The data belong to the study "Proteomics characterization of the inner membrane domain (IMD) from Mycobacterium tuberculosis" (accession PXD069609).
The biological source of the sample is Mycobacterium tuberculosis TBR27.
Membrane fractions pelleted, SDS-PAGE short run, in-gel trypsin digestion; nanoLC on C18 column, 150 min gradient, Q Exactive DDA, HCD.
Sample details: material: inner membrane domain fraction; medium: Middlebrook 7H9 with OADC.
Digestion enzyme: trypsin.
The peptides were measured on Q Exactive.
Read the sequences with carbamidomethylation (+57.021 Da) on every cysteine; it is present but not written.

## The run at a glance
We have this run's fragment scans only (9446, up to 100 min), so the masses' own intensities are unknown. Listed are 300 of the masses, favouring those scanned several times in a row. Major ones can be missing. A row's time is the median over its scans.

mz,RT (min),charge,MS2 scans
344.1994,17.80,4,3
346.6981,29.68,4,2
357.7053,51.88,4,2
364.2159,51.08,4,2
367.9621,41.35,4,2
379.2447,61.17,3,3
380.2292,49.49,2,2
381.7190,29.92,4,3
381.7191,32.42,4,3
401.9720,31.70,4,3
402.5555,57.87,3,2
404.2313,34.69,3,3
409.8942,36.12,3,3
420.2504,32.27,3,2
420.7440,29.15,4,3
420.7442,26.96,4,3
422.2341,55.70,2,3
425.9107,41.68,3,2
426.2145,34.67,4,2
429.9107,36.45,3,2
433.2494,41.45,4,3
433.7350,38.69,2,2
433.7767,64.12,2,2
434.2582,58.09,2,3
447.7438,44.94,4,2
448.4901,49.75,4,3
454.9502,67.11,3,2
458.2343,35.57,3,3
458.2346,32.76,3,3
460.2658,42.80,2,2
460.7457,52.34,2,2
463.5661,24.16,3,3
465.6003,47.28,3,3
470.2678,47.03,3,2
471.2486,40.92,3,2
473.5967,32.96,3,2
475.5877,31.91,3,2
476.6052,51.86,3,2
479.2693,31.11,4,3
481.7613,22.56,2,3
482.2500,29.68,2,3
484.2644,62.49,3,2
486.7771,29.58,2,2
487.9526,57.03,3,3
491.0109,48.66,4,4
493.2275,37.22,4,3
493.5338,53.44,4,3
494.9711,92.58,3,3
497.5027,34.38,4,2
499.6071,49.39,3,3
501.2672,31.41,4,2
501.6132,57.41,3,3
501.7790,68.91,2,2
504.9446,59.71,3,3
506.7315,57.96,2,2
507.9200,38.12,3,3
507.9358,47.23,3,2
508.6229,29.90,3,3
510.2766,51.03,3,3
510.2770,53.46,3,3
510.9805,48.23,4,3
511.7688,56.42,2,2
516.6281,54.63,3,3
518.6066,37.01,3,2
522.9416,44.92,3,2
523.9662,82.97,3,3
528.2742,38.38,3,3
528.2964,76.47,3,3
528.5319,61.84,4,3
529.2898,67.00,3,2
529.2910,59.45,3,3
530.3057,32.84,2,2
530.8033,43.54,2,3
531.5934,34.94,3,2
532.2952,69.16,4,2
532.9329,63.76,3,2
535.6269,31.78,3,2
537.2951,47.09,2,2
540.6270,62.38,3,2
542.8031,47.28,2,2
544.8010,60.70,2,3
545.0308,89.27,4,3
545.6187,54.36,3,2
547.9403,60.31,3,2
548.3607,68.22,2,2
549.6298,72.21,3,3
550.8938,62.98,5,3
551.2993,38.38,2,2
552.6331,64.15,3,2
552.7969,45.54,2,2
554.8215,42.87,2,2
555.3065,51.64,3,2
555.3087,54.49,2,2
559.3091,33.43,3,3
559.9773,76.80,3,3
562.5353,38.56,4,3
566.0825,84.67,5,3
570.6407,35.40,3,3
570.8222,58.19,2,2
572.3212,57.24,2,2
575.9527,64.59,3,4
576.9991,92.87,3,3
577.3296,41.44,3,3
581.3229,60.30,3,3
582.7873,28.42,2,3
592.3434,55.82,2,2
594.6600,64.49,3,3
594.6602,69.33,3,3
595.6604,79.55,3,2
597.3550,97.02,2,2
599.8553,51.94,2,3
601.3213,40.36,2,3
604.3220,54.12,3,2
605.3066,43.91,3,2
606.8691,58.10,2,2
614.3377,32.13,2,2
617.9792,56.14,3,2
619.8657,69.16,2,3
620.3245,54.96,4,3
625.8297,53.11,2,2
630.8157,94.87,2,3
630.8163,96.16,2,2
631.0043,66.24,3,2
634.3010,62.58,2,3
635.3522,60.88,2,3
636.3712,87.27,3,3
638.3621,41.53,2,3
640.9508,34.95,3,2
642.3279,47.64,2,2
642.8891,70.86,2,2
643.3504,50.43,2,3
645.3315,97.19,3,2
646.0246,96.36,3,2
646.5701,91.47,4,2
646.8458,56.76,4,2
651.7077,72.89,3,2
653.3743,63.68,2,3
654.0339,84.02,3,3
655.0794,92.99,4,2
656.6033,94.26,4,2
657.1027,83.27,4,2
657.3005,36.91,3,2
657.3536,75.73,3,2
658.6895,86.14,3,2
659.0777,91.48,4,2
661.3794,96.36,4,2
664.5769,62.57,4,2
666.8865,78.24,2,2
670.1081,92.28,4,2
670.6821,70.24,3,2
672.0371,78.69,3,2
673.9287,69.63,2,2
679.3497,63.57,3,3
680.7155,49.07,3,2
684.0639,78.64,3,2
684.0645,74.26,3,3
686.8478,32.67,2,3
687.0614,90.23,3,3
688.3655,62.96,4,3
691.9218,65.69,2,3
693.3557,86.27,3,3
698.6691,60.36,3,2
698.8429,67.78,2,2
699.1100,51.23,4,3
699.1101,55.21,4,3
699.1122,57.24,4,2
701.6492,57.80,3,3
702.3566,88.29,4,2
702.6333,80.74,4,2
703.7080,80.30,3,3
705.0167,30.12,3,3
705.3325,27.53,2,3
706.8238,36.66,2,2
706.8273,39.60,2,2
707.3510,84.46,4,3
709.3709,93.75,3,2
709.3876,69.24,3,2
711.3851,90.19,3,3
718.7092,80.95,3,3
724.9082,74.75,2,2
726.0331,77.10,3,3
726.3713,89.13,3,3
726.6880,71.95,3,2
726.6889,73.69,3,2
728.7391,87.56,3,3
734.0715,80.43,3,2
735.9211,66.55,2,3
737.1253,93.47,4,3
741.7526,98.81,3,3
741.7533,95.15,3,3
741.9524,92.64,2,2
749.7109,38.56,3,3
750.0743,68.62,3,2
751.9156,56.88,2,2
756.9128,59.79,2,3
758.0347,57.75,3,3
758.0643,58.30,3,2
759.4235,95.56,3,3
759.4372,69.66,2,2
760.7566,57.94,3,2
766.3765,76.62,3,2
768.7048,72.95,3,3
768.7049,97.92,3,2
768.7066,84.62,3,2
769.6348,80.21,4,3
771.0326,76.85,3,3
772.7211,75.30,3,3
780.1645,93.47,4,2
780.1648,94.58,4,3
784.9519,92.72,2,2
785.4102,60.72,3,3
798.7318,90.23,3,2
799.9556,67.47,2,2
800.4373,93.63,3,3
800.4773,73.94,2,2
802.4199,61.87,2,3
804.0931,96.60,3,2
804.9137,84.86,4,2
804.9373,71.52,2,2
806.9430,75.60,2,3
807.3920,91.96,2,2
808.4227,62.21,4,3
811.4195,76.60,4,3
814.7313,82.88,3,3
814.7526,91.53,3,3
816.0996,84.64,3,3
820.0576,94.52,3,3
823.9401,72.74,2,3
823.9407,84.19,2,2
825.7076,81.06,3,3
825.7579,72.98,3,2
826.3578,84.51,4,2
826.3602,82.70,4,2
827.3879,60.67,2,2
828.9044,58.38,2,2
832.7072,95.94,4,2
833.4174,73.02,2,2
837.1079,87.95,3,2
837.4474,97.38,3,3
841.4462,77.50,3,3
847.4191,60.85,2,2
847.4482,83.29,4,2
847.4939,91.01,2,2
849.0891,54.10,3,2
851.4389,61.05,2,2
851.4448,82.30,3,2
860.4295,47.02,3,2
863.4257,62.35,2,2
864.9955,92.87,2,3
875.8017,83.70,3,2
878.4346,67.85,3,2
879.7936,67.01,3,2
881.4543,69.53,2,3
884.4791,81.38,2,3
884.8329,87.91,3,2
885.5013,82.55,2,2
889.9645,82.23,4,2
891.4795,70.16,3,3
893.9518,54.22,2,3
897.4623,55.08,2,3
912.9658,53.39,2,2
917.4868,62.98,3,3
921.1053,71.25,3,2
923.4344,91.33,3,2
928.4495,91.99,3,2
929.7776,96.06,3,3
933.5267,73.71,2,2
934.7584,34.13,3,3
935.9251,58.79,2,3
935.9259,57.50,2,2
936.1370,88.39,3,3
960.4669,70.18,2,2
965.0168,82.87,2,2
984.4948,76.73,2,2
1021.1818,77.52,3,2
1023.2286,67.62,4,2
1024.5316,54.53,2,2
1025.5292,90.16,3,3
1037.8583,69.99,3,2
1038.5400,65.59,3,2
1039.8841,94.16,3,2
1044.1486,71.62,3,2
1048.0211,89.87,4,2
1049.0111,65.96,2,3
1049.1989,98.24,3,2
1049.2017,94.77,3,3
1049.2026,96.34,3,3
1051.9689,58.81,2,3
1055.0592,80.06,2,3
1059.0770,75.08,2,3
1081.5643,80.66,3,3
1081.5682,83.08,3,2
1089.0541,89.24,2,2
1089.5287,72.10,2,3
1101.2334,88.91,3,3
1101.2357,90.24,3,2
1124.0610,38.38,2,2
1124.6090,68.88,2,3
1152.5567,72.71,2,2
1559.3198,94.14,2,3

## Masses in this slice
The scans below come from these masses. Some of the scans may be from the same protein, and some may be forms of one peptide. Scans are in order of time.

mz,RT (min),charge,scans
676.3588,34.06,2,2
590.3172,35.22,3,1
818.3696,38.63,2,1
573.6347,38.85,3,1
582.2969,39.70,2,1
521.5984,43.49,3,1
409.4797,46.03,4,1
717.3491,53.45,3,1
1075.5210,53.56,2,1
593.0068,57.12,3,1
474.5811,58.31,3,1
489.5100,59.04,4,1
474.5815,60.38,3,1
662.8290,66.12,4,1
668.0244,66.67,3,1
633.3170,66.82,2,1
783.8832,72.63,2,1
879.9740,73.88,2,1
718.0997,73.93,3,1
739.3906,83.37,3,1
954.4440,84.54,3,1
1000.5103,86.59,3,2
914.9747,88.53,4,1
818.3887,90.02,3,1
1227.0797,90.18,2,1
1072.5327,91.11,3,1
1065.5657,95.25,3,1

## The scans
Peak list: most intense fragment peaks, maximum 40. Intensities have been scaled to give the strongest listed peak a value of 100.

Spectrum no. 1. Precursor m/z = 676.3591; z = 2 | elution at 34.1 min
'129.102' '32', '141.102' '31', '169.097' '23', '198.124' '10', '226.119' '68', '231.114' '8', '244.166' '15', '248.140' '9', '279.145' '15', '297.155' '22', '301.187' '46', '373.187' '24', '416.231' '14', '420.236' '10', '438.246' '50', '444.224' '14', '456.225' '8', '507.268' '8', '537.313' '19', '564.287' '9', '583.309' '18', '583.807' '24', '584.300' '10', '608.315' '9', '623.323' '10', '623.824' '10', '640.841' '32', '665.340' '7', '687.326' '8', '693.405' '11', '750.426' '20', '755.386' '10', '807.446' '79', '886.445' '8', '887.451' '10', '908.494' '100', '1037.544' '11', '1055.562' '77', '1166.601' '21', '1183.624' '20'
Suggested sequence: APQFTGGGVVHGPK
How sure: fairly high, 90%
Fragment annotation: y10+ 908.494 | y9+ 807.446 | y11+ 1055.562 | internal PQ 226.119 | y4+ 438.246 | y3+ 301.187 | y13++ 640.841 | y1-H2O+ 129.102 | a2+ 141.102 | internal PQF 373.187 | y12-NH3++ 583.807 | b2+ 169.097 | b3+ 297.155 | y12-NH3+ 1166.601 | y8+ 750.426 | y12+ 1183.624 | y5+ 537.313 | y12-H2O++ 583.309 | y2+ 244.166 | b3-H2O+ 279.145 | a4+ 416.231 | b4+ 444.224 | y7+ 693.405 | y11-H2O+ 1037.544 | y4-H2O+ 420.236 | y12-NH3++ isotope 584.300 | internal PQ-CO 198.124

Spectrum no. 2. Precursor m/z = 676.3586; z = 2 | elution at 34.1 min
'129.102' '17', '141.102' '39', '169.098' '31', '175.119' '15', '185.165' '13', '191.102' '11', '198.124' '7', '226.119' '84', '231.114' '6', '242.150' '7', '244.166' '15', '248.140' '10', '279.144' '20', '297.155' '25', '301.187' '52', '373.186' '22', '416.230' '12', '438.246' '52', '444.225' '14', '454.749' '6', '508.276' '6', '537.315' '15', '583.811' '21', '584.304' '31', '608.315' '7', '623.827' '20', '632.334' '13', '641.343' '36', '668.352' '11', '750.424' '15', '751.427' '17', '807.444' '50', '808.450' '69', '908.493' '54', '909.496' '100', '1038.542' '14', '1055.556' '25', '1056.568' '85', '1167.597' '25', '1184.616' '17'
The same precursor as scan 1 and at about the same time. Recurring here: that scan's y2+, y3+, y4+, y5+, y8+, y9+, y10+ and y11+.
Suggested sequence: APQFTGGGVVHGPK
How sure: fairly high, 90%
Fragment annotation: internal PQ 226.119 | y10+ 908.493 | y4+ 438.246 | y3+ 301.187 | y9+ 807.444 | a2+ 141.102 | b2+ 169.098 | y11+ 1055.556 | b3+ 297.155 | internal PQF 373.186 | b3-H2O+ 279.144 | y1-H2O+ 129.102 | y8+ 750.424 | y2+ 244.166 | y5+ 537.315 | y11-NH3+ 1038.542 | b4+ 444.225 | y13-NH3++ 632.334 | a4+ 416.230 | internal PQ-CO 198.124 | y10++ 454.749

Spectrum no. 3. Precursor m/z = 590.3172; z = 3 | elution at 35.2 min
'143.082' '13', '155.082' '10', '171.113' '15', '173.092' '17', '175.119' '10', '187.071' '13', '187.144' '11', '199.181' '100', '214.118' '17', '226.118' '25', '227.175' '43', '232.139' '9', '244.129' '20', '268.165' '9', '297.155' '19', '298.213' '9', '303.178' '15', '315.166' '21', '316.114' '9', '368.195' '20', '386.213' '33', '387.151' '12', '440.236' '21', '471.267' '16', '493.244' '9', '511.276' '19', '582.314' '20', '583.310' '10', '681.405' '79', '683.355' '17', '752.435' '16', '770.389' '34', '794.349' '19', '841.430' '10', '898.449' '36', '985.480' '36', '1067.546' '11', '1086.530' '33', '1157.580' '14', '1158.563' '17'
Suggested sequence: LIATAAAATSGASTAAHAGR
How sure: high, 99%
From: Uncharacterized protein Rv1278 (Rv1278, P9WM41)
Fragment annotation: a2+ 199.181 | b2+ 227.175 | y10+ 898.449 | y11+ 985.480 | y8+ 770.389 | y12+ 1086.530 | internal ATA-H2O 226.118 | y4+ 440.236 | internal ATAA 315.166 | y6+ 582.314 | internal ATA 244.129 | y5+ 511.276 | internal AT 173.092 | y7+ 683.355 | internal AAA 214.118 | y3+ 303.178 | internal AA 143.082 | y1+ 175.119 | y6+ isotope 583.310 | y9+ 841.430 | internal AT-H2O 155.082 | y2+ 232.139 | b3+ 298.213 | y11++ 493.244
Likely co-fragmented peptide: IGEEAPLPAGAR [z=2] - b2+ 171.113 | y5+ 471.267 | y7+ 681.405 | y8+ 752.435 | y11+ 1067.546

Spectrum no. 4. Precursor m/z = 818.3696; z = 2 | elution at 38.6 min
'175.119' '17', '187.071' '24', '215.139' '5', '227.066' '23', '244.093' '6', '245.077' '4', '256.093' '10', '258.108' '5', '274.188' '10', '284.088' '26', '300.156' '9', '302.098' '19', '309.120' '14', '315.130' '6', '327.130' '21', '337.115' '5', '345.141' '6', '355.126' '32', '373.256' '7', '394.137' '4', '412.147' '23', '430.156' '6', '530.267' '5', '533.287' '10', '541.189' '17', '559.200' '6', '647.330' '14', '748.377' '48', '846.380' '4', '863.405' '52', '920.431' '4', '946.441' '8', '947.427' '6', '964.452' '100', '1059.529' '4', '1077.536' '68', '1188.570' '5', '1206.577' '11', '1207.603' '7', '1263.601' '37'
Suggested sequence: EDGAGELTDTNCVVR
How sure: high, 99%
From: Putative trans-acting enoyl reductase Rv2449c (Rv2449c, O53176)
Fragment annotation: y8+ 964.452 | y9+ 1077.536 | y7+ 863.405 | y6+ 748.377 | y11+ 1263.601 | b4-H2O+ 355.126 | b3-H2O+ 284.088 | internal GE 187.071 | b2-H2O+ 227.066 | b5-H2O+ 412.147 | b3+ 302.098 | y1+ 175.119 | b6-H2O+ 541.189 | y5+ 647.330 | y10+ 1206.577 | y2+ 274.188 | y4+ 533.287 | internal GEL 300.156 | y8-H2O+ 946.441 | y3+ 373.256 | b5+ 430.156 | y8-NH3+ 947.427 | internal GAGE 315.130 | b6+ 559.200 | internal DGA 244.093 | y10-H2O+ 1188.570 | internal AGE 258.108 | y9-H2O++ 530.267 | internal LT 215.139 | y9-H2O+ 1059.529 | y7-NH3+ 846.380 | b2+ 245.077

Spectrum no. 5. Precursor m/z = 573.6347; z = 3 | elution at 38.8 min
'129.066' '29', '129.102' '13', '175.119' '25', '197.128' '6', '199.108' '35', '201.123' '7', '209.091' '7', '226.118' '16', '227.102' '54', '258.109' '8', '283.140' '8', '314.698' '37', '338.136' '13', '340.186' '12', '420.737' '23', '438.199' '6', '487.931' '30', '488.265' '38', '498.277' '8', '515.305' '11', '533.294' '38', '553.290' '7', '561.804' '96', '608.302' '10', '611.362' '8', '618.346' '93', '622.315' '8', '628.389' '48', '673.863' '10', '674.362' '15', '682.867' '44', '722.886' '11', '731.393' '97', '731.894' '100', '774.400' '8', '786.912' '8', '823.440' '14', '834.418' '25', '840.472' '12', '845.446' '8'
Suggested sequence: GAEPELGPQPDLPSRR
How sure: high, 99%
From: Putative trans-acting enoyl reductase Rv2449c (Rv2449c, O53176)
Fragment annotation: y13++ isotope 731.894 | y13++ 731.393 | y10++ 561.804 | y11++ 618.346 | internal EP 227.102 | y5+ 628.389 | y12++ 682.867 | y13+++ isotope 488.265 | y9++ 533.294 | y5++ 314.698 | internal EP-CO 199.108 | y13+++ 487.931 | b2+ 129.066 | y1+ 175.119 | y7++ 420.737 | internal PQ 226.118 | y12-H2O++ isotope 674.362 | y7-NH3+ 823.440 | internal PEL 340.186 | y7+ 840.472 | y13-NH3++ 722.886 | y4+ 515.305 | y12-H2O++ 673.863 | y5-NH3+ 611.362 | internal GPQ 283.140 | b3+ 258.109 | y14-H2O++ 786.912 | y4-NH3+ 498.277 | internal PELGPQ 622.315 | internal EP-H2O 209.091 | y10-NH3++ 553.290 | internal PQPD 438.199

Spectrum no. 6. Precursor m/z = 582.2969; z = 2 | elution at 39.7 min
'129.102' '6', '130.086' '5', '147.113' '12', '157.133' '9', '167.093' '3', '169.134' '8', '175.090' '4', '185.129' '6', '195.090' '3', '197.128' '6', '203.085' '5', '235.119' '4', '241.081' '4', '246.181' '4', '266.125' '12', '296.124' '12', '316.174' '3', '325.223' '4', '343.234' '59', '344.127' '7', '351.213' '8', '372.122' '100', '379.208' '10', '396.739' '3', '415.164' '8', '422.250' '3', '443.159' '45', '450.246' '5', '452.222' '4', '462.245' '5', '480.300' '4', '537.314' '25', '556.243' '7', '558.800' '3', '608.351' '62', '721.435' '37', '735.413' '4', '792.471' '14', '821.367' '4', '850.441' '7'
Suggested sequence: (-17.03)-QEMALAGHPVK
How sure: high, 99%
From: Putative oxidoreductase SadH (sadH_1, A0A045J3M1)
Fragment annotation: b3+ 372.122 | y6+ 608.351 | y3+ 343.234 | b4+ 443.159 | y7+ 721.435 | y5+ 537.314 | y8+ 792.471 | internal AGH 266.125 | y1+ 147.113 | internal LAGH 379.208 | internal AL-CO 157.133 | internal PV-CO 169.134 | a4+ 415.164 | b5+ 556.243 | a3+ 344.127 | y1-H2O+ 129.102 | internal PV 197.128 | internal AL 185.129 | y1-NH3+ 130.086 | internal MA 203.085 | b2+ 241.081 | y3-H2O+ 325.223 | internal MA-CO 175.090 | y2+ 246.181 | internal HP 235.119 | b8+ 821.367 | internal GH-CO 167.093 | internal GH 195.090 | y8++ 396.739

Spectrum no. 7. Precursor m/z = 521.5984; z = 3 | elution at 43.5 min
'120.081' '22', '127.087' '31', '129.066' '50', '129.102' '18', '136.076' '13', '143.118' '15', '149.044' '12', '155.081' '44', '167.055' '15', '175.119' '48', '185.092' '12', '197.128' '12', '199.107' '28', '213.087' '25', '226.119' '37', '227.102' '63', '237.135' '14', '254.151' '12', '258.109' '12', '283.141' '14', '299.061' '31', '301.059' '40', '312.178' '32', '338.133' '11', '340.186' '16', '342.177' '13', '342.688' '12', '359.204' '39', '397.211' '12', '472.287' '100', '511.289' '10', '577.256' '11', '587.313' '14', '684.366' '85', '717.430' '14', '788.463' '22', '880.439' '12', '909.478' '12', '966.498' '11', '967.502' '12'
Compared with scan 5, the neutral mass is about 156.11 Da lighter. Shared peaks include scan 5's b2+, b3+ and y1+. Moved by the same mass, divided by the ion's charge: that scan's y4+ to 359.204 (y3+ here), y5+ to 472.287 (y4+ here), y7+ to 684.366 (y6+ here), y7++ to 342.688 (y6++ here).
Suggested sequence: GAEPELGPQPDLPSR
How sure: high, 99%
From: Putative trans-acting enoyl reductase Rv2449c (Rv2449c, O53176)
Fragment annotation: y4+ 472.287 | y6+ 684.366 | b2+ 129.066 | y1+ 175.119 | y3+ 359.204 | internal PEL 340.186 | y5+ 587.313 | internal GPQ 283.141 | y3-NH3+ 342.177 | b3+ 258.109 | internal PELG 397.211 | y9+ isotope 967.502 | y6++ 342.688 | y8+ 909.478 | y9+ 966.498

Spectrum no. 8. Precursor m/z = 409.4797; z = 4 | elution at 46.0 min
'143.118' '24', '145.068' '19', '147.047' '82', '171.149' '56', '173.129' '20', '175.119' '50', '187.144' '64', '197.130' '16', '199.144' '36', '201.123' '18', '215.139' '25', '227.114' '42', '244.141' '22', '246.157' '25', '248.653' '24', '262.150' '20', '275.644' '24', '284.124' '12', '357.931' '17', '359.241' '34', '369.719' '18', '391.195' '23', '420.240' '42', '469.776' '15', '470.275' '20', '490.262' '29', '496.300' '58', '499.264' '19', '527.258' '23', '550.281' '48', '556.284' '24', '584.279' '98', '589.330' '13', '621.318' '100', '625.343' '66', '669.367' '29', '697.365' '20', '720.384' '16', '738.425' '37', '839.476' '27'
Suggested sequence: SRPGEGIVTLEHIAR
How sure: high, 99%
From: Oxidase regulatory-like protein (CAB90_02806, A0A2I7WAC0)
Fragment annotation: b6+ 584.279 | y5+ 625.343 | internal TL-CO 187.144 | y4+ 496.300 | y1+ 175.119 | y7++ 420.240 | b2-NH3+ 227.114 | y6+ 738.425 | y3+ 359.241 | a7+ 669.367 | y7+ 839.476 | y2+ 246.157 | internal TL 215.139 | a6+ 556.284 | y4++ 248.653 | b5+ 527.258 | b2+ 244.141 | b7+ 697.365 | internal VT-CO 173.129 | a5+ 499.264 | internal VT 201.123 | y6++ 369.719 | internal TL-H2O 197.130 | y8++ 469.776 | internal PGE 284.124

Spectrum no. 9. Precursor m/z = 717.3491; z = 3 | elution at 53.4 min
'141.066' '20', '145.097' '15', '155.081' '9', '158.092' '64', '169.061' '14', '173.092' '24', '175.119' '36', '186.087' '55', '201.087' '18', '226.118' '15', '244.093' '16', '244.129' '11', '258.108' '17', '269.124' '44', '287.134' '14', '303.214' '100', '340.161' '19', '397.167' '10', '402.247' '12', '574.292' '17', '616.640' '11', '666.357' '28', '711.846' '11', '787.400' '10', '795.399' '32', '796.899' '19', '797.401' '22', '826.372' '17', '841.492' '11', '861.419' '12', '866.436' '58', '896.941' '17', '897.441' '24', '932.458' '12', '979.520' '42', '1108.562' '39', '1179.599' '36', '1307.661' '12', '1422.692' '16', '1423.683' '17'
Suggested sequence: NATAAEGLDQAELAETFDKR
How sure: high, 99%
From: Putative oxidoreductase SadH (sadH_1, A0A045J3M1)
Fragment annotation: y2+ 303.214 | a2+ 158.092 | y7+ 866.436 | b2+ 186.087 | b3-H2O+ 269.124 | y8+ 979.520 | y9+ 1108.562 | y1+ 175.119 | y10+ 1179.599 | y6+ 795.399 | y5+ 666.357 | internal AT 173.092 | y16++ isotope 897.441 | y14++ isotope 797.401 | b4-H2O+ 340.161 | y14++ 796.899 | internal AE 201.087 | y16++ 896.941 | y12+ isotope 1423.683 | internal AEG 258.108 | y12+ 1422.692 | internal DQ 244.093 | internal AT-CO 145.097 | b3+ 287.134 | b2-NH3+ 169.061 | y11+ 1307.661 | y15++ 861.419 | y17++ 932.458 | y12++ 711.846 | internal DK 244.129 | internal AT-H2O 155.081

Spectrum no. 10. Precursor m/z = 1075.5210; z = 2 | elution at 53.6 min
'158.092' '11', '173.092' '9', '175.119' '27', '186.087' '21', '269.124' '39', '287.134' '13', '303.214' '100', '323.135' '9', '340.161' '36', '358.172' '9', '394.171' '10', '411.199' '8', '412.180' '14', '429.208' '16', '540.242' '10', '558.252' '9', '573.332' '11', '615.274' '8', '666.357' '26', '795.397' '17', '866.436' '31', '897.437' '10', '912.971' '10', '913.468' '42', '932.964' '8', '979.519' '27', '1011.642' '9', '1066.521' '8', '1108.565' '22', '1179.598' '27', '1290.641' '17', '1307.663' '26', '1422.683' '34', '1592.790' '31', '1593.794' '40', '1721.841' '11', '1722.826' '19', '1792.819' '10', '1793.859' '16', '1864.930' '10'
Same neutral mass as scan 9, in a different charge state and at about the same time. Shared peaks include scan 9's y5+, y6+, y7+, y8+, y9+, y10+, y11+ and y12+.
Suggested sequence: NATAAEGLDQAELAETFDKR
How sure: high, 99%
From: Putative oxidoreductase SadH (sadH_1, A0A045J3M1)
Fragment annotation: y2+ 303.214 | y14+ isotope 1593.794 | b3-H2O+ 269.124 | b4-H2O+ 340.161 | y12+ 1422.683 | y7+ 866.436 | y14+ 1592.790 | y10+ 1179.598 | y8+ 979.519 | y1+ 175.119 | y5+ 666.357 | y11+ 1307.663 | y9+ 1108.565 | b2+ 186.087 | y15+ isotope 1722.826 | y6+ 795.397 | y11-NH3+ 1290.641 | b5+ 429.208 | b5-NH3+ 412.180 | b3+ 287.134 | y15+ 1721.841 | a2+ 158.092 | b6-H2O+ 540.242 | b4+ 358.172 | internal AT 173.092 | b6+ 558.252 | b5-H2O+ 411.199 | precursor-H2O++ 1066.521 | b7+ 615.274

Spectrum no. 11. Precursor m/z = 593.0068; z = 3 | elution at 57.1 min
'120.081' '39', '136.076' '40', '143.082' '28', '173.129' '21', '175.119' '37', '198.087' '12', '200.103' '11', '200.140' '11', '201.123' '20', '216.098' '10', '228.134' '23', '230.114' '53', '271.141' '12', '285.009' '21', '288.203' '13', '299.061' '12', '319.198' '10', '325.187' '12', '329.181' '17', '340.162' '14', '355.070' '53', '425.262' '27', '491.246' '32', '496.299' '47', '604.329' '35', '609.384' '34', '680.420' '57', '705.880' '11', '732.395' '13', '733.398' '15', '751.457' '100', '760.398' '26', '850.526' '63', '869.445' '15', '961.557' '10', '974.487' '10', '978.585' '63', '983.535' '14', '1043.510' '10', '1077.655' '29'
Suggested sequence: AAQSLTQVQVAALAHIR
How sure: high, 99%
From: Putative antitoxin HigA2 (higA2, O53467)
Fragment annotation: y7+ 751.457 | y8+ 850.526 | y9+ 978.585 | y6+ 680.420 | internal TQ 230.114 | y4+ 496.299 | y1+ 175.119 | y5+ 609.384 | y10+ 1077.655 | b2+ 143.082 | y3+ 425.262 | internal QV 228.134 | internal SL-CO 173.129 | internal SL 201.123 | internal QSL 329.181 | b4-H2O+ 340.162 | y2+ 288.203 | internal QS-H2O 198.087 | b3+ 271.141 | internal AQ 200.103 | internal QV-CO 200.140 | internal QS 216.098 | y9-NH3+ 961.557
Likely co-fragmented peptide: YLRPTEVDSLIGDATK [z=3] - y3+ 319.198 | y5+ 491.246 | y6+ 604.329 | b6+ 760.398 | b8+ 974.487

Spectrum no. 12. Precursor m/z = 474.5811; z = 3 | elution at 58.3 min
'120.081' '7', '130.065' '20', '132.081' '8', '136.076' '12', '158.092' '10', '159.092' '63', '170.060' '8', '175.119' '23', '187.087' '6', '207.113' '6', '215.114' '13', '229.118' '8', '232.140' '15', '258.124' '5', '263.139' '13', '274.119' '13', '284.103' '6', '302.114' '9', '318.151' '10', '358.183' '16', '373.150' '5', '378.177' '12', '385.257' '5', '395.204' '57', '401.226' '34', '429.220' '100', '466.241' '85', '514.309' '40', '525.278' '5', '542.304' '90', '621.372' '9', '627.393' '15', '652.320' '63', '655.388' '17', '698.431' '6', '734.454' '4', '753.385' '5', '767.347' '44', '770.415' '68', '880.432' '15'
Suggested sequence: RSNALLDWAYGR
How sure: high, 99%
From: Putative trans-acting enoyl reductase Rv2449c (Rv2449c, O53176)
Fragment annotation: b4+ 429.220 | b5+ 542.304 | y4+ 466.241 | b7+ 770.415 | imm. W 159.092 | y5+ 652.320 | y3+ 395.204 | y6+ 767.347 | a5+ 514.309 | a4+ 401.226 | y1+ 175.119 | b6+ 655.388 | b3+ 358.183 | a6+ 627.393 | y2+ 232.140 | y7+ 880.432 | b5-NH3++ 263.139 | internal DW-CO 274.119 | b4++ 215.114 | y3-NH3+ 378.177 | imm. Y 136.076 | y5-NH3++ 318.151 | y1-NH3+ 158.092 | internal DW 302.114 | internal LD 229.118 | internal DWA 373.150 | b7-NH3+ 753.385 | b5-NH3+ 525.278 | internal WA 258.124

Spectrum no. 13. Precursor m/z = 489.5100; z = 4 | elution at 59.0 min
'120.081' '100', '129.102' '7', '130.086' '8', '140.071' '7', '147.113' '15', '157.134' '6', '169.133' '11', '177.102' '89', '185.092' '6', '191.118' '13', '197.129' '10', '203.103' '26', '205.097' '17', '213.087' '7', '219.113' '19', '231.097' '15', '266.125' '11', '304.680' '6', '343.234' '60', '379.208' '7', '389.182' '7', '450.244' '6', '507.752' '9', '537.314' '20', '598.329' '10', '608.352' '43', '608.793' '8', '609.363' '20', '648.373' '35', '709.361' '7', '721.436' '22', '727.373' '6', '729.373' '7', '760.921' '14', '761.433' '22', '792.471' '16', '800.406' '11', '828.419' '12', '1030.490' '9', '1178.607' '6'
Relative to scan 6, this peptide measures about 791.43 Da heavier. The peaks in common include that scan's y1+, y3+, y5+, y6+, y7+ and y8+.
Suggested sequence: GFTEALRQEMALAGHPVK
How sure: fairly high, 90%
From: Putative oxidoreductase SadH (sadH_1, A0A045J3M1)
Fragment annotation: imm. F 120.081 | a2+ 177.102 | y3+ 343.234 | y6+ 608.352 | internal TE-CO 203.103 | y7+ 721.436 | y14++ isotope 761.433 | y5+ 537.314 | y6+ isotope 609.363 | b2+ 205.097 | y8+ 792.471 | y1+ 147.113 | internal TE 231.097 | y14++ 760.921 | internal AGH 266.125 | internal PV-CO 169.133 | internal PV 197.129 | b9-H2O++ 507.752 | b11-H2O++ 608.793 | y1-NH3+ 130.086 | internal TE-H2O 213.087 | y1-H2O+ 129.102 | internal LAGH 379.208 | y6++ 304.680

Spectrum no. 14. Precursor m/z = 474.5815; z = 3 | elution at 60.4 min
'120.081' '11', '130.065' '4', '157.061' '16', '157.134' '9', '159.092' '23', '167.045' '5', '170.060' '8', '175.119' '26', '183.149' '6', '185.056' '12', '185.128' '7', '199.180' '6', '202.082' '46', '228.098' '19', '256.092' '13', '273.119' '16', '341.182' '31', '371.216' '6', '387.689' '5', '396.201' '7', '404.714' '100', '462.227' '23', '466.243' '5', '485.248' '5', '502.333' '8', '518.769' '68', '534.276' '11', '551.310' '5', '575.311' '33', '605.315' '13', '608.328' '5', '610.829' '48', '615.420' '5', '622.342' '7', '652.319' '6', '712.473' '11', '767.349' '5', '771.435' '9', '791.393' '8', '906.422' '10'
Suggested sequence: SNALLDWAYGRR
How sure: high, 99%
From: Putative trans-acting enoyl reductase Rv2449c (Rv2449c, O53176)
Fragment annotation: y6++ 404.714 | y8++ 518.769 | y10++ 610.829 | b2+ 202.082 | y9++ 575.311 | y1+ 175.119 | imm. W 159.092 | y7++ 462.227 | b3+ 273.119 | b3-NH3+ 256.092 | y5-NH3+ 605.315 | b2-NH3+ 185.056 | y4-NH3+ 534.276 | y7-NH3+ 906.422 | internal AL-CO 157.134 | y6-NH3+ 791.393 | internal AL 185.128 | y5+ 622.342 | y6-NH3++ 396.201 | y3-NH3+ 371.216 | y4+ 551.310

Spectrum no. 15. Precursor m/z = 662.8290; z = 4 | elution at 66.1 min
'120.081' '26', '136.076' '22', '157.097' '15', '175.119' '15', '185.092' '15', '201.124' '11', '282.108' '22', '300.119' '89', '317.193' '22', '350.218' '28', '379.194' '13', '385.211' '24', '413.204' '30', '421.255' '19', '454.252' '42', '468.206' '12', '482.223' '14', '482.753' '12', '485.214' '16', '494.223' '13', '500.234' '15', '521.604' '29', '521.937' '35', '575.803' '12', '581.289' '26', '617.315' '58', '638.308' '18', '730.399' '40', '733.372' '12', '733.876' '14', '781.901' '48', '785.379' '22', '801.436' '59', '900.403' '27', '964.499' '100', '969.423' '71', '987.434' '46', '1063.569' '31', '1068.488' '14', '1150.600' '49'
Suggested sequence: IVHACGFDSVPSDLSVYALYHAAR
How sure: high, 99%
From: Putative trans-acting enoyl reductase Rv2449c (Rv2449c, O53176)
Fragment annotation: y8+ 964.499 | internal PSD 300.119 | b9-H2O+ 969.423 | y7+ 801.436 | y5+ 617.315 | y10+ 1150.600 | y14++ 781.901 | b9+ 987.434 | y4+ 454.252 | y6+ 730.399 | y14+++ isotope 521.937 | y9+ 1063.569 | internal PSDL 413.204 | y14+++ 521.604 | b3+ 350.218 | b8+ 900.403 | imm. F 120.081 | b5+ 581.289 | y3+ 317.193 | internal PSD-H2O 282.108 | b7+ 785.379 | imm. Y 136.076 | b4+ 421.255 | b6+ 638.308 | b9-H2O++ 485.214 | internal PS 185.092 | internal PS-CO 157.097 | internal PSDLS 500.234 | y1+ 175.119 | b10-H2O+ 1068.488 | y13++ isotope 733.876 | b9++ 494.223 | y10++ 575.803 | internal VHAC 468.206 | y13++ 733.372 | y8++ 482.753 | internal LS 201.124

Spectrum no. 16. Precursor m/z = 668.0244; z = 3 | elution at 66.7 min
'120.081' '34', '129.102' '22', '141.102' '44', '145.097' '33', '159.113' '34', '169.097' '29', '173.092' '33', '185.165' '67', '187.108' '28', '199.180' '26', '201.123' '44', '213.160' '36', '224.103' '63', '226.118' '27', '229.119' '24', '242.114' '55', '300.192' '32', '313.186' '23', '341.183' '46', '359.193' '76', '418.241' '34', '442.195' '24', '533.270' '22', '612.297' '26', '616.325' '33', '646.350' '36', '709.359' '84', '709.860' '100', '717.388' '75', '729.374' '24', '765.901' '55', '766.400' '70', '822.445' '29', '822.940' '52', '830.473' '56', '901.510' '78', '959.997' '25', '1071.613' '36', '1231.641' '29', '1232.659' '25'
Suggested sequence: ATSVLLGECGLALALDRDK
How sure: high, 99%
From: Putative trans-acting enoyl reductase Rv2449c (Rv2449c, O53176)
Fragment annotation: y13++ isotope 709.860 | y13++ 709.359 | y8+ 901.510 | b4+ 359.193 | y6+ 717.388 | y14++ isotope 766.400 | internal VL-CO 185.165 | y7+ 830.473 | b3-H2O+ 242.114 | y14++ 765.901 | y15++ isotope 822.940 | b4-H2O+ 341.183 | internal LD-CO 201.123 | internal VL 213.160 | y10+ 1071.613 | y5+ 646.350 | y3+ 418.241 | internal SV-CO 159.113 | b2+ 173.092 | y11++ 616.325 | a2+ 145.097 | internal SVL 300.192 | y15++ 822.445 | internal SV-H2O 169.097 | y11+ 1231.641 | internal SV 187.108 | y11+ isotope 1232.659 | internal LD 229.119 | y1-H2O+ 129.102 | y4+ 533.270

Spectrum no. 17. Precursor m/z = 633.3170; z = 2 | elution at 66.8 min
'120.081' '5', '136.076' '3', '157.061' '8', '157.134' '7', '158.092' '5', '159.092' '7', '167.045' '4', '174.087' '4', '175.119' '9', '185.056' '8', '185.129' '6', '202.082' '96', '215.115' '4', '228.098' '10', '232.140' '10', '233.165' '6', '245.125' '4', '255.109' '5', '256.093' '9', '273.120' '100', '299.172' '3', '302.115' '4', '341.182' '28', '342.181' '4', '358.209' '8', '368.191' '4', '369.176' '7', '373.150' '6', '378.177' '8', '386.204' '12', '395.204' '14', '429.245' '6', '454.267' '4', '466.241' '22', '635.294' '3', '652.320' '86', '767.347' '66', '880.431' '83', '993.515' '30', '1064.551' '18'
Compared with scan 12, the neutral mass is about 156.10 Da lighter. Recurring here: scan 12's y1+, y2+, y3+, y4+, y5+, y6+ and y7+. Moved by the same mass: scan 12's b3+ to 202.082 (b2+ here), b4+ to 273.120 (b3+ here), b5+ to 386.204 (b4+ here).
Suggested sequence: SNALLDWAYGR
How sure: high, 99%
From: Putative trans-acting enoyl reductase Rv2449c (Rv2449c, O53176)
Fragment annotation: b3+ 273.120 | b2+ 202.082 | y5+ 652.320 | y7+ 880.431 | y6+ 767.347 | y8+ 993.515 | y4+ 466.241 | y9+ 1064.551 | y3+ 395.204 | b4+ 386.204 | y2+ 232.140 | y1+ 175.119 | b3-NH3+ 256.093 | b2-NH3+ 185.056 | y3-NH3+ 378.177 | a4+ 358.209 | b4-NH3+ 369.176 | imm. W 159.092 | internal AL-CO 157.134 | internal AL 185.129 | internal DWA 373.150 | b3-H2O+ 255.109 | y1-NH3+ 158.092 | a3+ 245.125 | internal DW 302.115 | a2+ 174.087 | b4-H2O+ 368.191 | y2-NH3+ 215.115 | y5-NH3+ 635.294 | internal NAL 299.172 | imm. Y 136.076

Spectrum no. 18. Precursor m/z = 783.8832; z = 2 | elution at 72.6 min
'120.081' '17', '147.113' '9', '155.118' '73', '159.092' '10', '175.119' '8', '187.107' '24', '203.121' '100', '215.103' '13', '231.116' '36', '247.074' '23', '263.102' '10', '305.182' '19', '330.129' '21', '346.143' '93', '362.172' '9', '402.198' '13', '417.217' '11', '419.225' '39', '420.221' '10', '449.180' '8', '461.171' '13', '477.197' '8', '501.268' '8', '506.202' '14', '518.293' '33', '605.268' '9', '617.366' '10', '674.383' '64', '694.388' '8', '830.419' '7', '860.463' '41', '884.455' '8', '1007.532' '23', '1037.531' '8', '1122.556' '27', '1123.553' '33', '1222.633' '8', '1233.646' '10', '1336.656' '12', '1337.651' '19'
Suggested sequence: VMDVDFWGVVNGTK
How sure: high, 99%
From: Putative oxidoreductase SadH (sadH_1, A0A045J3M1)
Fragment annotation: a2+ 203.121 | b3+ 346.143 | y7+ 674.383 | y8+ 860.463 | y4+ 419.225 | b2+ 231.116 | y5+ 518.293 | y10+ isotope 1123.553 | y10+ 1122.556 | internal DV-CO 187.107 | y9+ 1007.532 | internal MD 247.074 | internal DVD 330.129 | y3+ 305.182 | y12+ isotope 1337.651 | imm. F 120.081 | internal DFWG 506.202 | internal MDVD 461.171 | internal DV 215.103 | y4-NH3+ 402.198 | y12+ 1336.656 | imm. W 159.092 | internal DF 263.102 | y4+ isotope 420.221 | y6+ 617.366 | y1+ 147.113 | internal VDF 362.172 | internal DVDF 477.197 | y5-NH3+ 501.268 | internal DFW 449.180

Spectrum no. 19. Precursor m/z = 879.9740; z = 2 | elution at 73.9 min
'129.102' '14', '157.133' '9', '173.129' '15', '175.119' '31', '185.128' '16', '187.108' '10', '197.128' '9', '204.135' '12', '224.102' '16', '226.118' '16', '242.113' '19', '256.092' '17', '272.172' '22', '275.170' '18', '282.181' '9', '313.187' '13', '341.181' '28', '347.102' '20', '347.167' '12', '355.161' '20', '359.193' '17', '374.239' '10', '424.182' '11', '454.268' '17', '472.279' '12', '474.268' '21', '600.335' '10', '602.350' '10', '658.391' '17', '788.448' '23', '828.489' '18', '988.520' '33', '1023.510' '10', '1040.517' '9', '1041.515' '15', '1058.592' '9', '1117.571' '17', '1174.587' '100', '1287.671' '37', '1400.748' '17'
Against scan 16, this peptide measures about 243.12 Da lighter. Recurring here: that scan's b4+. Moved by the same mass: scan 16's y3+ to 175.119 (y1+ here), y6+ to 474.268 (y4+ here), y8+ to 658.391 (y6+ here), y10+ to 828.489 (y8+ here), y11+ to 988.520 (y9+ here).
Suggested sequence: ATSVLLGECGLALALDR
How sure: high, 99%
From: Putative trans-acting enoyl reductase Rv2449c (Rv2449c, O53176)
Fragment annotation: y11+ 1174.587 | y12+ 1287.671 | y9+ 988.520 | y1+ 175.119 | b4-H2O+ 341.181 | y4+ 474.268 | internal GEC 347.102 | b3-H2O+ 242.113 | y8+ 828.489 | b4+ 359.193 | y10+ 1117.571 | y13+ 1400.748 | y6+ 658.391 | b5-H2O+ 454.268 | internal LA 185.128 | b5+ 472.279 | internal SV 187.108 | internal LA-CO 157.133

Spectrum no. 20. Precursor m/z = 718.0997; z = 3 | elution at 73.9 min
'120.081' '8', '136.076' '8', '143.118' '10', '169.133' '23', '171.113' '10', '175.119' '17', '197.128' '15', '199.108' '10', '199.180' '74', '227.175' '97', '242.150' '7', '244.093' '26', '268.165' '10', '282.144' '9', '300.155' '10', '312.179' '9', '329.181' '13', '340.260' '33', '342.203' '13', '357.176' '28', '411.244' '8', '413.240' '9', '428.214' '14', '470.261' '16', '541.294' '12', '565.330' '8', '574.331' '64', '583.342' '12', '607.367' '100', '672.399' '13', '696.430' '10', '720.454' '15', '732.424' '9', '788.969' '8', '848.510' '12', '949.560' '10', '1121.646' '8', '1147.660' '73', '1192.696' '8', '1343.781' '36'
Suggested sequence: LLLIDAGLPVPTTQIPVVHR
How sure: high, 99%
From: Cullin, a subunit of E3 ubiquitin ligase (ERS007720_03261, A0A655JDY7)
Fragment annotation: y5+ 607.367 | b2+ 227.175 | a2+ 199.180 | y10+ 1147.660 | y10++ 574.331 | y12+ 1343.781 | b3+ 340.260 | internal IDAG 357.176 | internal DAG 244.093 | internal PV-CO 169.133 | y1+ 175.119 | internal PV 197.128 | y6+ 720.454 | internal PTTQ 428.214 | internal LID 342.203 | y12++ 672.399 | y7+ 848.510 | internal PTTQI 541.294 | internal GL-CO 143.118 | y8+ 949.560 | internal PT 199.108 | internal GLP 268.165 | b7+ 696.430 | internal GL 171.113 | internal IDA 300.155 | internal LIDA 413.240 | y2+ 312.179 | y3+ 411.244 | y10-H2O++ 565.330 | internal QI 242.150

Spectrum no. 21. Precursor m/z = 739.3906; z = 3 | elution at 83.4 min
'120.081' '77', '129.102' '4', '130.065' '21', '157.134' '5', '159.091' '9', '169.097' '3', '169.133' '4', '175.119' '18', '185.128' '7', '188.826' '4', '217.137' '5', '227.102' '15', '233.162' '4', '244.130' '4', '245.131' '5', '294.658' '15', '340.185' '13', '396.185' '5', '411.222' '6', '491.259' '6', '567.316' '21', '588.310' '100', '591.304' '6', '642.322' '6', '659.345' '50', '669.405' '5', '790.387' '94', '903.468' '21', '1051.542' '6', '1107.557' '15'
Suggested sequence: LAPELAGVWTAGFIMAPTNTR
How sure: fairly high, 90%
From: Putative trans-acting enoyl reductase Rv2449c (Rv2449c, O53176)
Fragment annotation: y5+ 588.310 | y7+ 790.387 | imm. F 120.081 | y6+ 659.345 | y8+ 903.468 | internal PELAGV 567.316 | y1+ 175.119 | internal PE 227.102 | y10+ 1107.557 | y5++ 294.658 | internal PEL 340.185 | imm. W 159.091 | b2+ 185.128 | y6-NH3+ 642.322 | b4+ 411.222 | y4+ 491.259 | a2+ 157.134 | internal IM-CO 217.137 | internal IM 245.131 | internal AP 169.097

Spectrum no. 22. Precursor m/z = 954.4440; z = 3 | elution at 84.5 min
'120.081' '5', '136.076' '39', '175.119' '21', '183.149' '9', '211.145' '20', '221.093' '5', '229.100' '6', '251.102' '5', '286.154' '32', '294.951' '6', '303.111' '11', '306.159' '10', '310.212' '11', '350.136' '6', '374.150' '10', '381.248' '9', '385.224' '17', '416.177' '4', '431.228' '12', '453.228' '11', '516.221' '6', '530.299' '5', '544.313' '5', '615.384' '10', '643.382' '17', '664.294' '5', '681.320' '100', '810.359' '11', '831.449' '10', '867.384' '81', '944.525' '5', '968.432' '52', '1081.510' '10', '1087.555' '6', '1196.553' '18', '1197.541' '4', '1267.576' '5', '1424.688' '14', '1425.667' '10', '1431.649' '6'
Suggested sequence: YGLPLVAACAAAGTDYADLTGEPMFMR
How sure: high, 99%
From: Putative trans-acting enoyl reductase Rv2449c (Rv2449c, O53176)
Fragment annotation: y5+ 681.320 | y7+ 867.384 | y8+ 968.432 | imm. Y 136.076 | y1+ 175.119 | internal LP 211.145 | y10+ 1196.553 | b6+ 643.382 | b4+ 431.228 | internal PLV 310.212 | internal AAC 303.111 | y6+ 810.359 | y3+ 453.228 | internal AACA 374.150 | y9+ 1081.510 | y2+ 306.159 | a6+ 615.384 | internal GLPL 381.248 | internal LP-CO 183.149 | internal PM 229.100 | internal DYA 350.136 | b11+ 1087.555 | b5+ 544.313 | b2+ 221.093 | y11+ 1267.576 | y5-NH3+ 664.294 | imm. F 120.081 | y10+ isotope 1197.541

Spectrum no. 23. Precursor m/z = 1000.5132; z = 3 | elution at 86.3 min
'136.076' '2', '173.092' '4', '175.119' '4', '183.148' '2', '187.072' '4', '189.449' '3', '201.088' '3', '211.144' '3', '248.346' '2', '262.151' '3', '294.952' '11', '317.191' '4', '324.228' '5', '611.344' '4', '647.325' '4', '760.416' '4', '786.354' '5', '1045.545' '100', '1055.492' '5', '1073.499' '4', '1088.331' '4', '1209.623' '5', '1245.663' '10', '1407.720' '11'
Suggested sequence: EALGESAQTWPILTADASLPSTLQAMAAR
How sure: fairly high, 90%
From: Putative trans-acting enoyl reductase Rv2449c (Rv2449c, O53176)
Fragment annotation: y10+ 1045.545 | y12+ 1245.663 | internal PIL 324.228 | b10-H2O+ 1055.492 | b8+ 786.354 | y7+ 760.416 | a2+ 173.092 | y6+ 647.325 | internal PILTAD 611.344 | y3+ 317.191 | b10+ 1073.499 | internal GE 187.072 | y1+ 175.119 | internal PI 211.144 | b2+ 201.088 | internal PI-CO 183.148

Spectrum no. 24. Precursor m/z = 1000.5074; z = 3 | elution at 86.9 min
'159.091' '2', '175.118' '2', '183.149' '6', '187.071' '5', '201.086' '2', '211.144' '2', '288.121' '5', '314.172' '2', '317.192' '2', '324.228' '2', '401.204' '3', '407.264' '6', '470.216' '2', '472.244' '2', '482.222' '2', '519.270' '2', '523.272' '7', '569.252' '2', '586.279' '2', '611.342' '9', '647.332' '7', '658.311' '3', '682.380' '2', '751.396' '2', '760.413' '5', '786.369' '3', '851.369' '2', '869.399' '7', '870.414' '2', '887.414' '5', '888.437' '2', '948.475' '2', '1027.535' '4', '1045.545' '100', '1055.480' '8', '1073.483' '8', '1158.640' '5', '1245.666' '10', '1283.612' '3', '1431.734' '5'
Same precursor as scan 23. Shared peaks include that scan's b8+, b10+, y1+, y3+, y6+, y7+, y10+ and y12+.
Suggested sequence: EALGESAQTWPILTADASLPSTLQAMAAR
How sure: high, 99%
From: Putative trans-acting enoyl reductase Rv2449c (Rv2449c, O53176)
Fragment annotation: y10+ 1045.545 | y12+ 1245.666 | internal PILTAD 611.342 | b10+ 1073.483 | b10-H2O+ 1055.480 | y6+ 647.332 | y10++ 523.272 | b9-H2O+ 869.399 | internal PI-CO 183.149 | b9+ 887.414 | y11+ 1158.640 | internal ESA 288.121 | y14+ 1431.734 | internal GE 187.071 | y7+ 760.413 | y10-H2O+ 1027.535 | b8+ 786.369 | internal LTAD 401.204 | b12+ 1283.612 | b7+ 658.311 | internal PIL 324.228 | y3+ 317.192 | internal PI 211.144 | b5-H2O+ 482.222 | y1+ 175.118 | imm. W 159.091 | y5+ 519.270 | y9+ 948.475 | b3+ 314.172 | b2+ 201.086 | b9-H2O+ isotope 870.414 | b6-H2O+ 569.252

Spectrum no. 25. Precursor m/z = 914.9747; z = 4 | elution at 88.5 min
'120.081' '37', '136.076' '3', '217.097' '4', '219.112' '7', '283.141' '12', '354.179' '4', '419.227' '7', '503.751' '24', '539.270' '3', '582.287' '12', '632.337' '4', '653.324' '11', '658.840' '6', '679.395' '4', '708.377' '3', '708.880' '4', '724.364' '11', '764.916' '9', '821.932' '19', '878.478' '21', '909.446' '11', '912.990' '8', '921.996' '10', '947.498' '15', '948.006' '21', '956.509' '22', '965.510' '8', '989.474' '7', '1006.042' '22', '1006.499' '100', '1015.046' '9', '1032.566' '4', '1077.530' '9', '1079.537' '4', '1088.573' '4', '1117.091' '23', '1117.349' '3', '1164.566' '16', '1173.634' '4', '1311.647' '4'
Suggested sequence: AFLPHLIASGDGHVINISSVFGLFSAPGQAAYNSAK
How sure: high, 99%
From: Putative oxidoreductase SadH (sadH_1, A0A045J3M1)
Fragment annotation: y10+ 1006.499 | imm. F 120.081 | y10++ 503.751 | b22++ 1117.091 | b20-H2O++ 1006.042 | b19-H2O++ 956.509 | b17++ 878.478 | b16++ 821.932 | y12+ 1164.566 | internal PGQ 283.141 | y5+ 582.287 | y7+ 724.364 | y9+ 909.446 | y6+ 653.324 | b18++ 921.996 | b20++ 1015.046 | y11+ 1077.530 | b15++ 764.916 | b19++ 965.510 | b18-H2O++ 912.990 | y4+ 419.227 | y10-NH3+ 989.474 | b2+ 219.112 | b13++ 658.840 | b14++ isotope 708.880 | b21++ 1088.573 | b23++ 1173.634 | internal APGQ 354.179 | b6+ 679.395 | imm. Y 136.076 | y11++ 539.270 | b14++ 708.377

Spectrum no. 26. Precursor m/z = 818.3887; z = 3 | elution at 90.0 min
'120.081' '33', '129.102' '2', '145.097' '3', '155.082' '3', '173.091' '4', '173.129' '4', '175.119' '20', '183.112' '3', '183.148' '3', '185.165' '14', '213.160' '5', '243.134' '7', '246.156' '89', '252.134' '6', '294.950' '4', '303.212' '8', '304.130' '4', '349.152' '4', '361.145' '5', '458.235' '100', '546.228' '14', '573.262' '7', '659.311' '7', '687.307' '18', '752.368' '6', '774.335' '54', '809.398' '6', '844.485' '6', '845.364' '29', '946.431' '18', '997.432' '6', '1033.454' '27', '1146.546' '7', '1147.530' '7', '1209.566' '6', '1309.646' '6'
Suggested sequence: GGFSGGTIASMLEVLSTASNDPDAR
How sure: fairly high, 90%
From: Putative trans-acting enoyl reductase Rv2449c (Rv2449c, O53176)
Fragment annotation: y4+ 458.235 | y2+ 246.156 | y7+ 774.335 | imm. F 120.081 | y8+ 845.364 | y10+ 1033.454 | y1+ 175.119 | y9+ 946.431 | y6+ 687.307 | internal VL-CO 185.165 | b7-H2O+ 546.228 | y11+ 1146.546 | y5+ 573.262 | b8-H2O+ 659.311 | internal LE 243.134 | y11+ isotope 1147.530 | internal VL 213.160 | b4+ 349.152 | internal TA 173.091 | internal TA-CO 145.097 | internal TA-H2O 155.082

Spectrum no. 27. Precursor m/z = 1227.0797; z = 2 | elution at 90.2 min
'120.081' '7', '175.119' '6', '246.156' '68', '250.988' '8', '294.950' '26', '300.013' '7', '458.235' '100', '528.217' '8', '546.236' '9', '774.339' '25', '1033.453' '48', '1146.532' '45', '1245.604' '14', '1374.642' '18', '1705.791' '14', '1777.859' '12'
Same neutral mass as scan 26, in a different charge state and at about the same time. Shared peaks include that scan's y1+, y2+, y4+, y7+, y10+ and y11+.
Suggested sequence: GGFSGGTIASMLEVLSTASNDPDAR
How sure: fairly high, 90%
From: Putative trans-acting enoyl reductase Rv2449c (Rv2449c, O53176)
Fragment annotation: y4+ 458.235 | y2+ 246.156 | y10+ 1033.453 | y11+ 1146.532 | y7+ 774.339 | y13+ 1374.642 | y12+ 1245.604 | y16+ 1705.791 | b7-H2O+ 546.236 | imm. F 120.081 | y1+ 175.119

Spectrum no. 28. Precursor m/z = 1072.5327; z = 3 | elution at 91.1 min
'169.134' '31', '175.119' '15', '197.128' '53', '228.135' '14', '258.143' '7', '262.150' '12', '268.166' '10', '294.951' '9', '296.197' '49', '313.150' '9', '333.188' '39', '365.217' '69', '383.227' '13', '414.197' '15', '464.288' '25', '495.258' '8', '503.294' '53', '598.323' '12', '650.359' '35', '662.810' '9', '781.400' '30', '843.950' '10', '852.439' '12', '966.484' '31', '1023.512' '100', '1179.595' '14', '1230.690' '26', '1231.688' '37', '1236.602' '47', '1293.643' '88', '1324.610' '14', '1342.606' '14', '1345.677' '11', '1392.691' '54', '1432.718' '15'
Suggested sequence: YSETM(+15.99)SVGSTVLAPVVSVVGGGVGNAMFGLASR
How sure: fairly high, 90%
From: Putative trans-acting enoyl reductase Rv2449c (Rv2449c, O53176)
Fragment annotation: y10+ 1023.512 | y14+ 1293.643 | y15+ 1392.691 | y5+ 503.294 | internal PV 197.128 | internal PVV 296.197 | y13+ 1236.602 | y3+ 333.188 | y6+ 650.359 | y9+ 966.484 | internal PV-CO 169.134 | y7+ 781.400 | y1+ 175.119 | b13+ 1342.606 | y12+ 1179.595 | b13-H2O+ 1324.610 | internal PVVS 383.227 | y2+ 262.150 | y8+ 852.439 | internal APV 268.166

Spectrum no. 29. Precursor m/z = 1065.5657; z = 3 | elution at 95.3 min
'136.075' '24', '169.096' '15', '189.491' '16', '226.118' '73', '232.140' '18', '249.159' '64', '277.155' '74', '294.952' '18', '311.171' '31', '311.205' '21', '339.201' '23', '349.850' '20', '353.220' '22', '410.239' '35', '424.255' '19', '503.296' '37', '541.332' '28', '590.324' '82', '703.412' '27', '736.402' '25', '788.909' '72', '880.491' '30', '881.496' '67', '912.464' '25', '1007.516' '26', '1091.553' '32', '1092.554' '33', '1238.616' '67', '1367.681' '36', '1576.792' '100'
Suggested sequence: AVASVLPGTGAAPALAAEAPGALFGEMALSSLAGR
How sure: low, 60%
From: PPE family protein PPE32 (PPE32, P9WI05), if the peptide is right
Fragment annotation: y16+ 1576.792 | y6+ 590.324 | internal APG 226.118 | y16++ 788.909 | y12+ 1238.616 | y5+ 503.296 | b5-H2O+ 410.239 | y11+ isotope 1092.554 | y11+ 1091.553 | b4-H2O+ 311.171 | b6+ 541.332 | y7+ 703.412 | y21-H2O++ 1007.516 | internal PGAL 339.201 | internal APAL 353.220 | internal PALAA 424.255 | y2+ 232.140 | internal AP 169.096

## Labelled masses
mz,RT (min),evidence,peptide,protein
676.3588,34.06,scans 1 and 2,APQFTGGGVVHGPK,-
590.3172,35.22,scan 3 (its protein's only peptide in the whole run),LIATAAAATSGASTAAHAGR,Rv1278 (rests on one peptide)
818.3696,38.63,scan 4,EDGAGELTDTNCVVR,Rv2449c
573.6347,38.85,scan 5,GAEPELGPQPDLPSRR,Rv2449c
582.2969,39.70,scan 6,(-17.03)-QEMALAGHPVK,Putative oxidoreductase SadH (A0A045J3M1)
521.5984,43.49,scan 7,GAEPELGPQPDLPSR,Rv2449c
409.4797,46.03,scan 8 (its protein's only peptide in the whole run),SRPGEGIVTLEHIAR,Oxidase regulatory-like protein (A0A2I7WAC0) (rests on one peptide)
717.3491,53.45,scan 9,NATAAEGLDQAELAETFDKR,Putative oxidoreductase SadH (A0A045J3M1)
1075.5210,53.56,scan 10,NATAAEGLDQAELAETFDKR,Putative oxidoreductase SadH (A0A045J3M1)
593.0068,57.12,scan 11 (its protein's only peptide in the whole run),AAQSLTQVQVAALAHIR,higA2 (rests on one peptide)
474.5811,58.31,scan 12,RSNALLDWAYGR,Rv2449c
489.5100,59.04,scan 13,GFTEALRQEMALAGHPVK,Putative oxidoreductase SadH (A0A045J3M1)
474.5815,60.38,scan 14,SNALLDWAYGRR,Rv2449c
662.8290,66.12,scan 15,IVHACGFDSVPSDLSVYALYHAAR,Rv2449c
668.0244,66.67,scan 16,ATSVLLGECGLALALDRDK,Rv2449c
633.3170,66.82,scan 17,SNALLDWAYGR,Rv2449c
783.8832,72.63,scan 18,VMDVDFWGVVNGTK,Putative oxidoreductase SadH (A0A045J3M1)
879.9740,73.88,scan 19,ATSVLLGECGLALALDR,Rv2449c
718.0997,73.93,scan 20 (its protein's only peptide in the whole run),LLLIDAGLPVPTTQIPVVHR,"Cullin, a subunit of E3 ubiquitin ligase (A0A655JDY7) (rests on one peptide)"
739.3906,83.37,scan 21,LAPELAGVWTAGFIMAPTNTR,Rv2449c
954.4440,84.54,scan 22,YGLPLVAACAAAGTDYADLTGEPMFMR,Rv2449c
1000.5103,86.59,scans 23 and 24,EALGESAQTWPILTADASLPSTLQAMAAR,Rv2449c
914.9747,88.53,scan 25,AFLPHLIASGDGHVINISSVFGLFSAPGQAAYNSAK,Putative oxidoreductase SadH (A0A045J3M1)
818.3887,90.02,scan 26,GGFSGGTIASMLEVLSTASNDPDAR,Rv2449c
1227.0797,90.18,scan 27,GGFSGGTIASMLEVLSTASNDPDAR,Rv2449c
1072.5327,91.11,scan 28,YSETM(+15.99)SVGSTVLAPVVSVVGGGVGNAMFGLASR,Rv2449c
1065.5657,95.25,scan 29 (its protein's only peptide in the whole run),AVASVLPGTGAAPALAAEAPGALFGEMALSSLAGR (uncertain),"PPE32, if the peptide is right (rests on one peptide)"

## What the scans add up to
- Scans 4, 5, 7, 12, 14, 15, 16, 17, 19, 21, 22, 23, 24, 26, 27 and 28: 14 peptides of Putative trans-acting enoyl reductase Rv2449c (Rv2449c, O53176). These scans cover residues 51-79, 93-119, 136-174, 178-202, 216-231, 235-255, 259-271, 274-306 and 365-383 of its 419 residues.
- Scans 6, 9, 10, 13, 18 and 25: 5 peptides of Putative oxidoreductase SadH (sadH_1, A0A045J3M1). These scans cover residues 110-159, 164-181 and 197-216 of its 276 residues.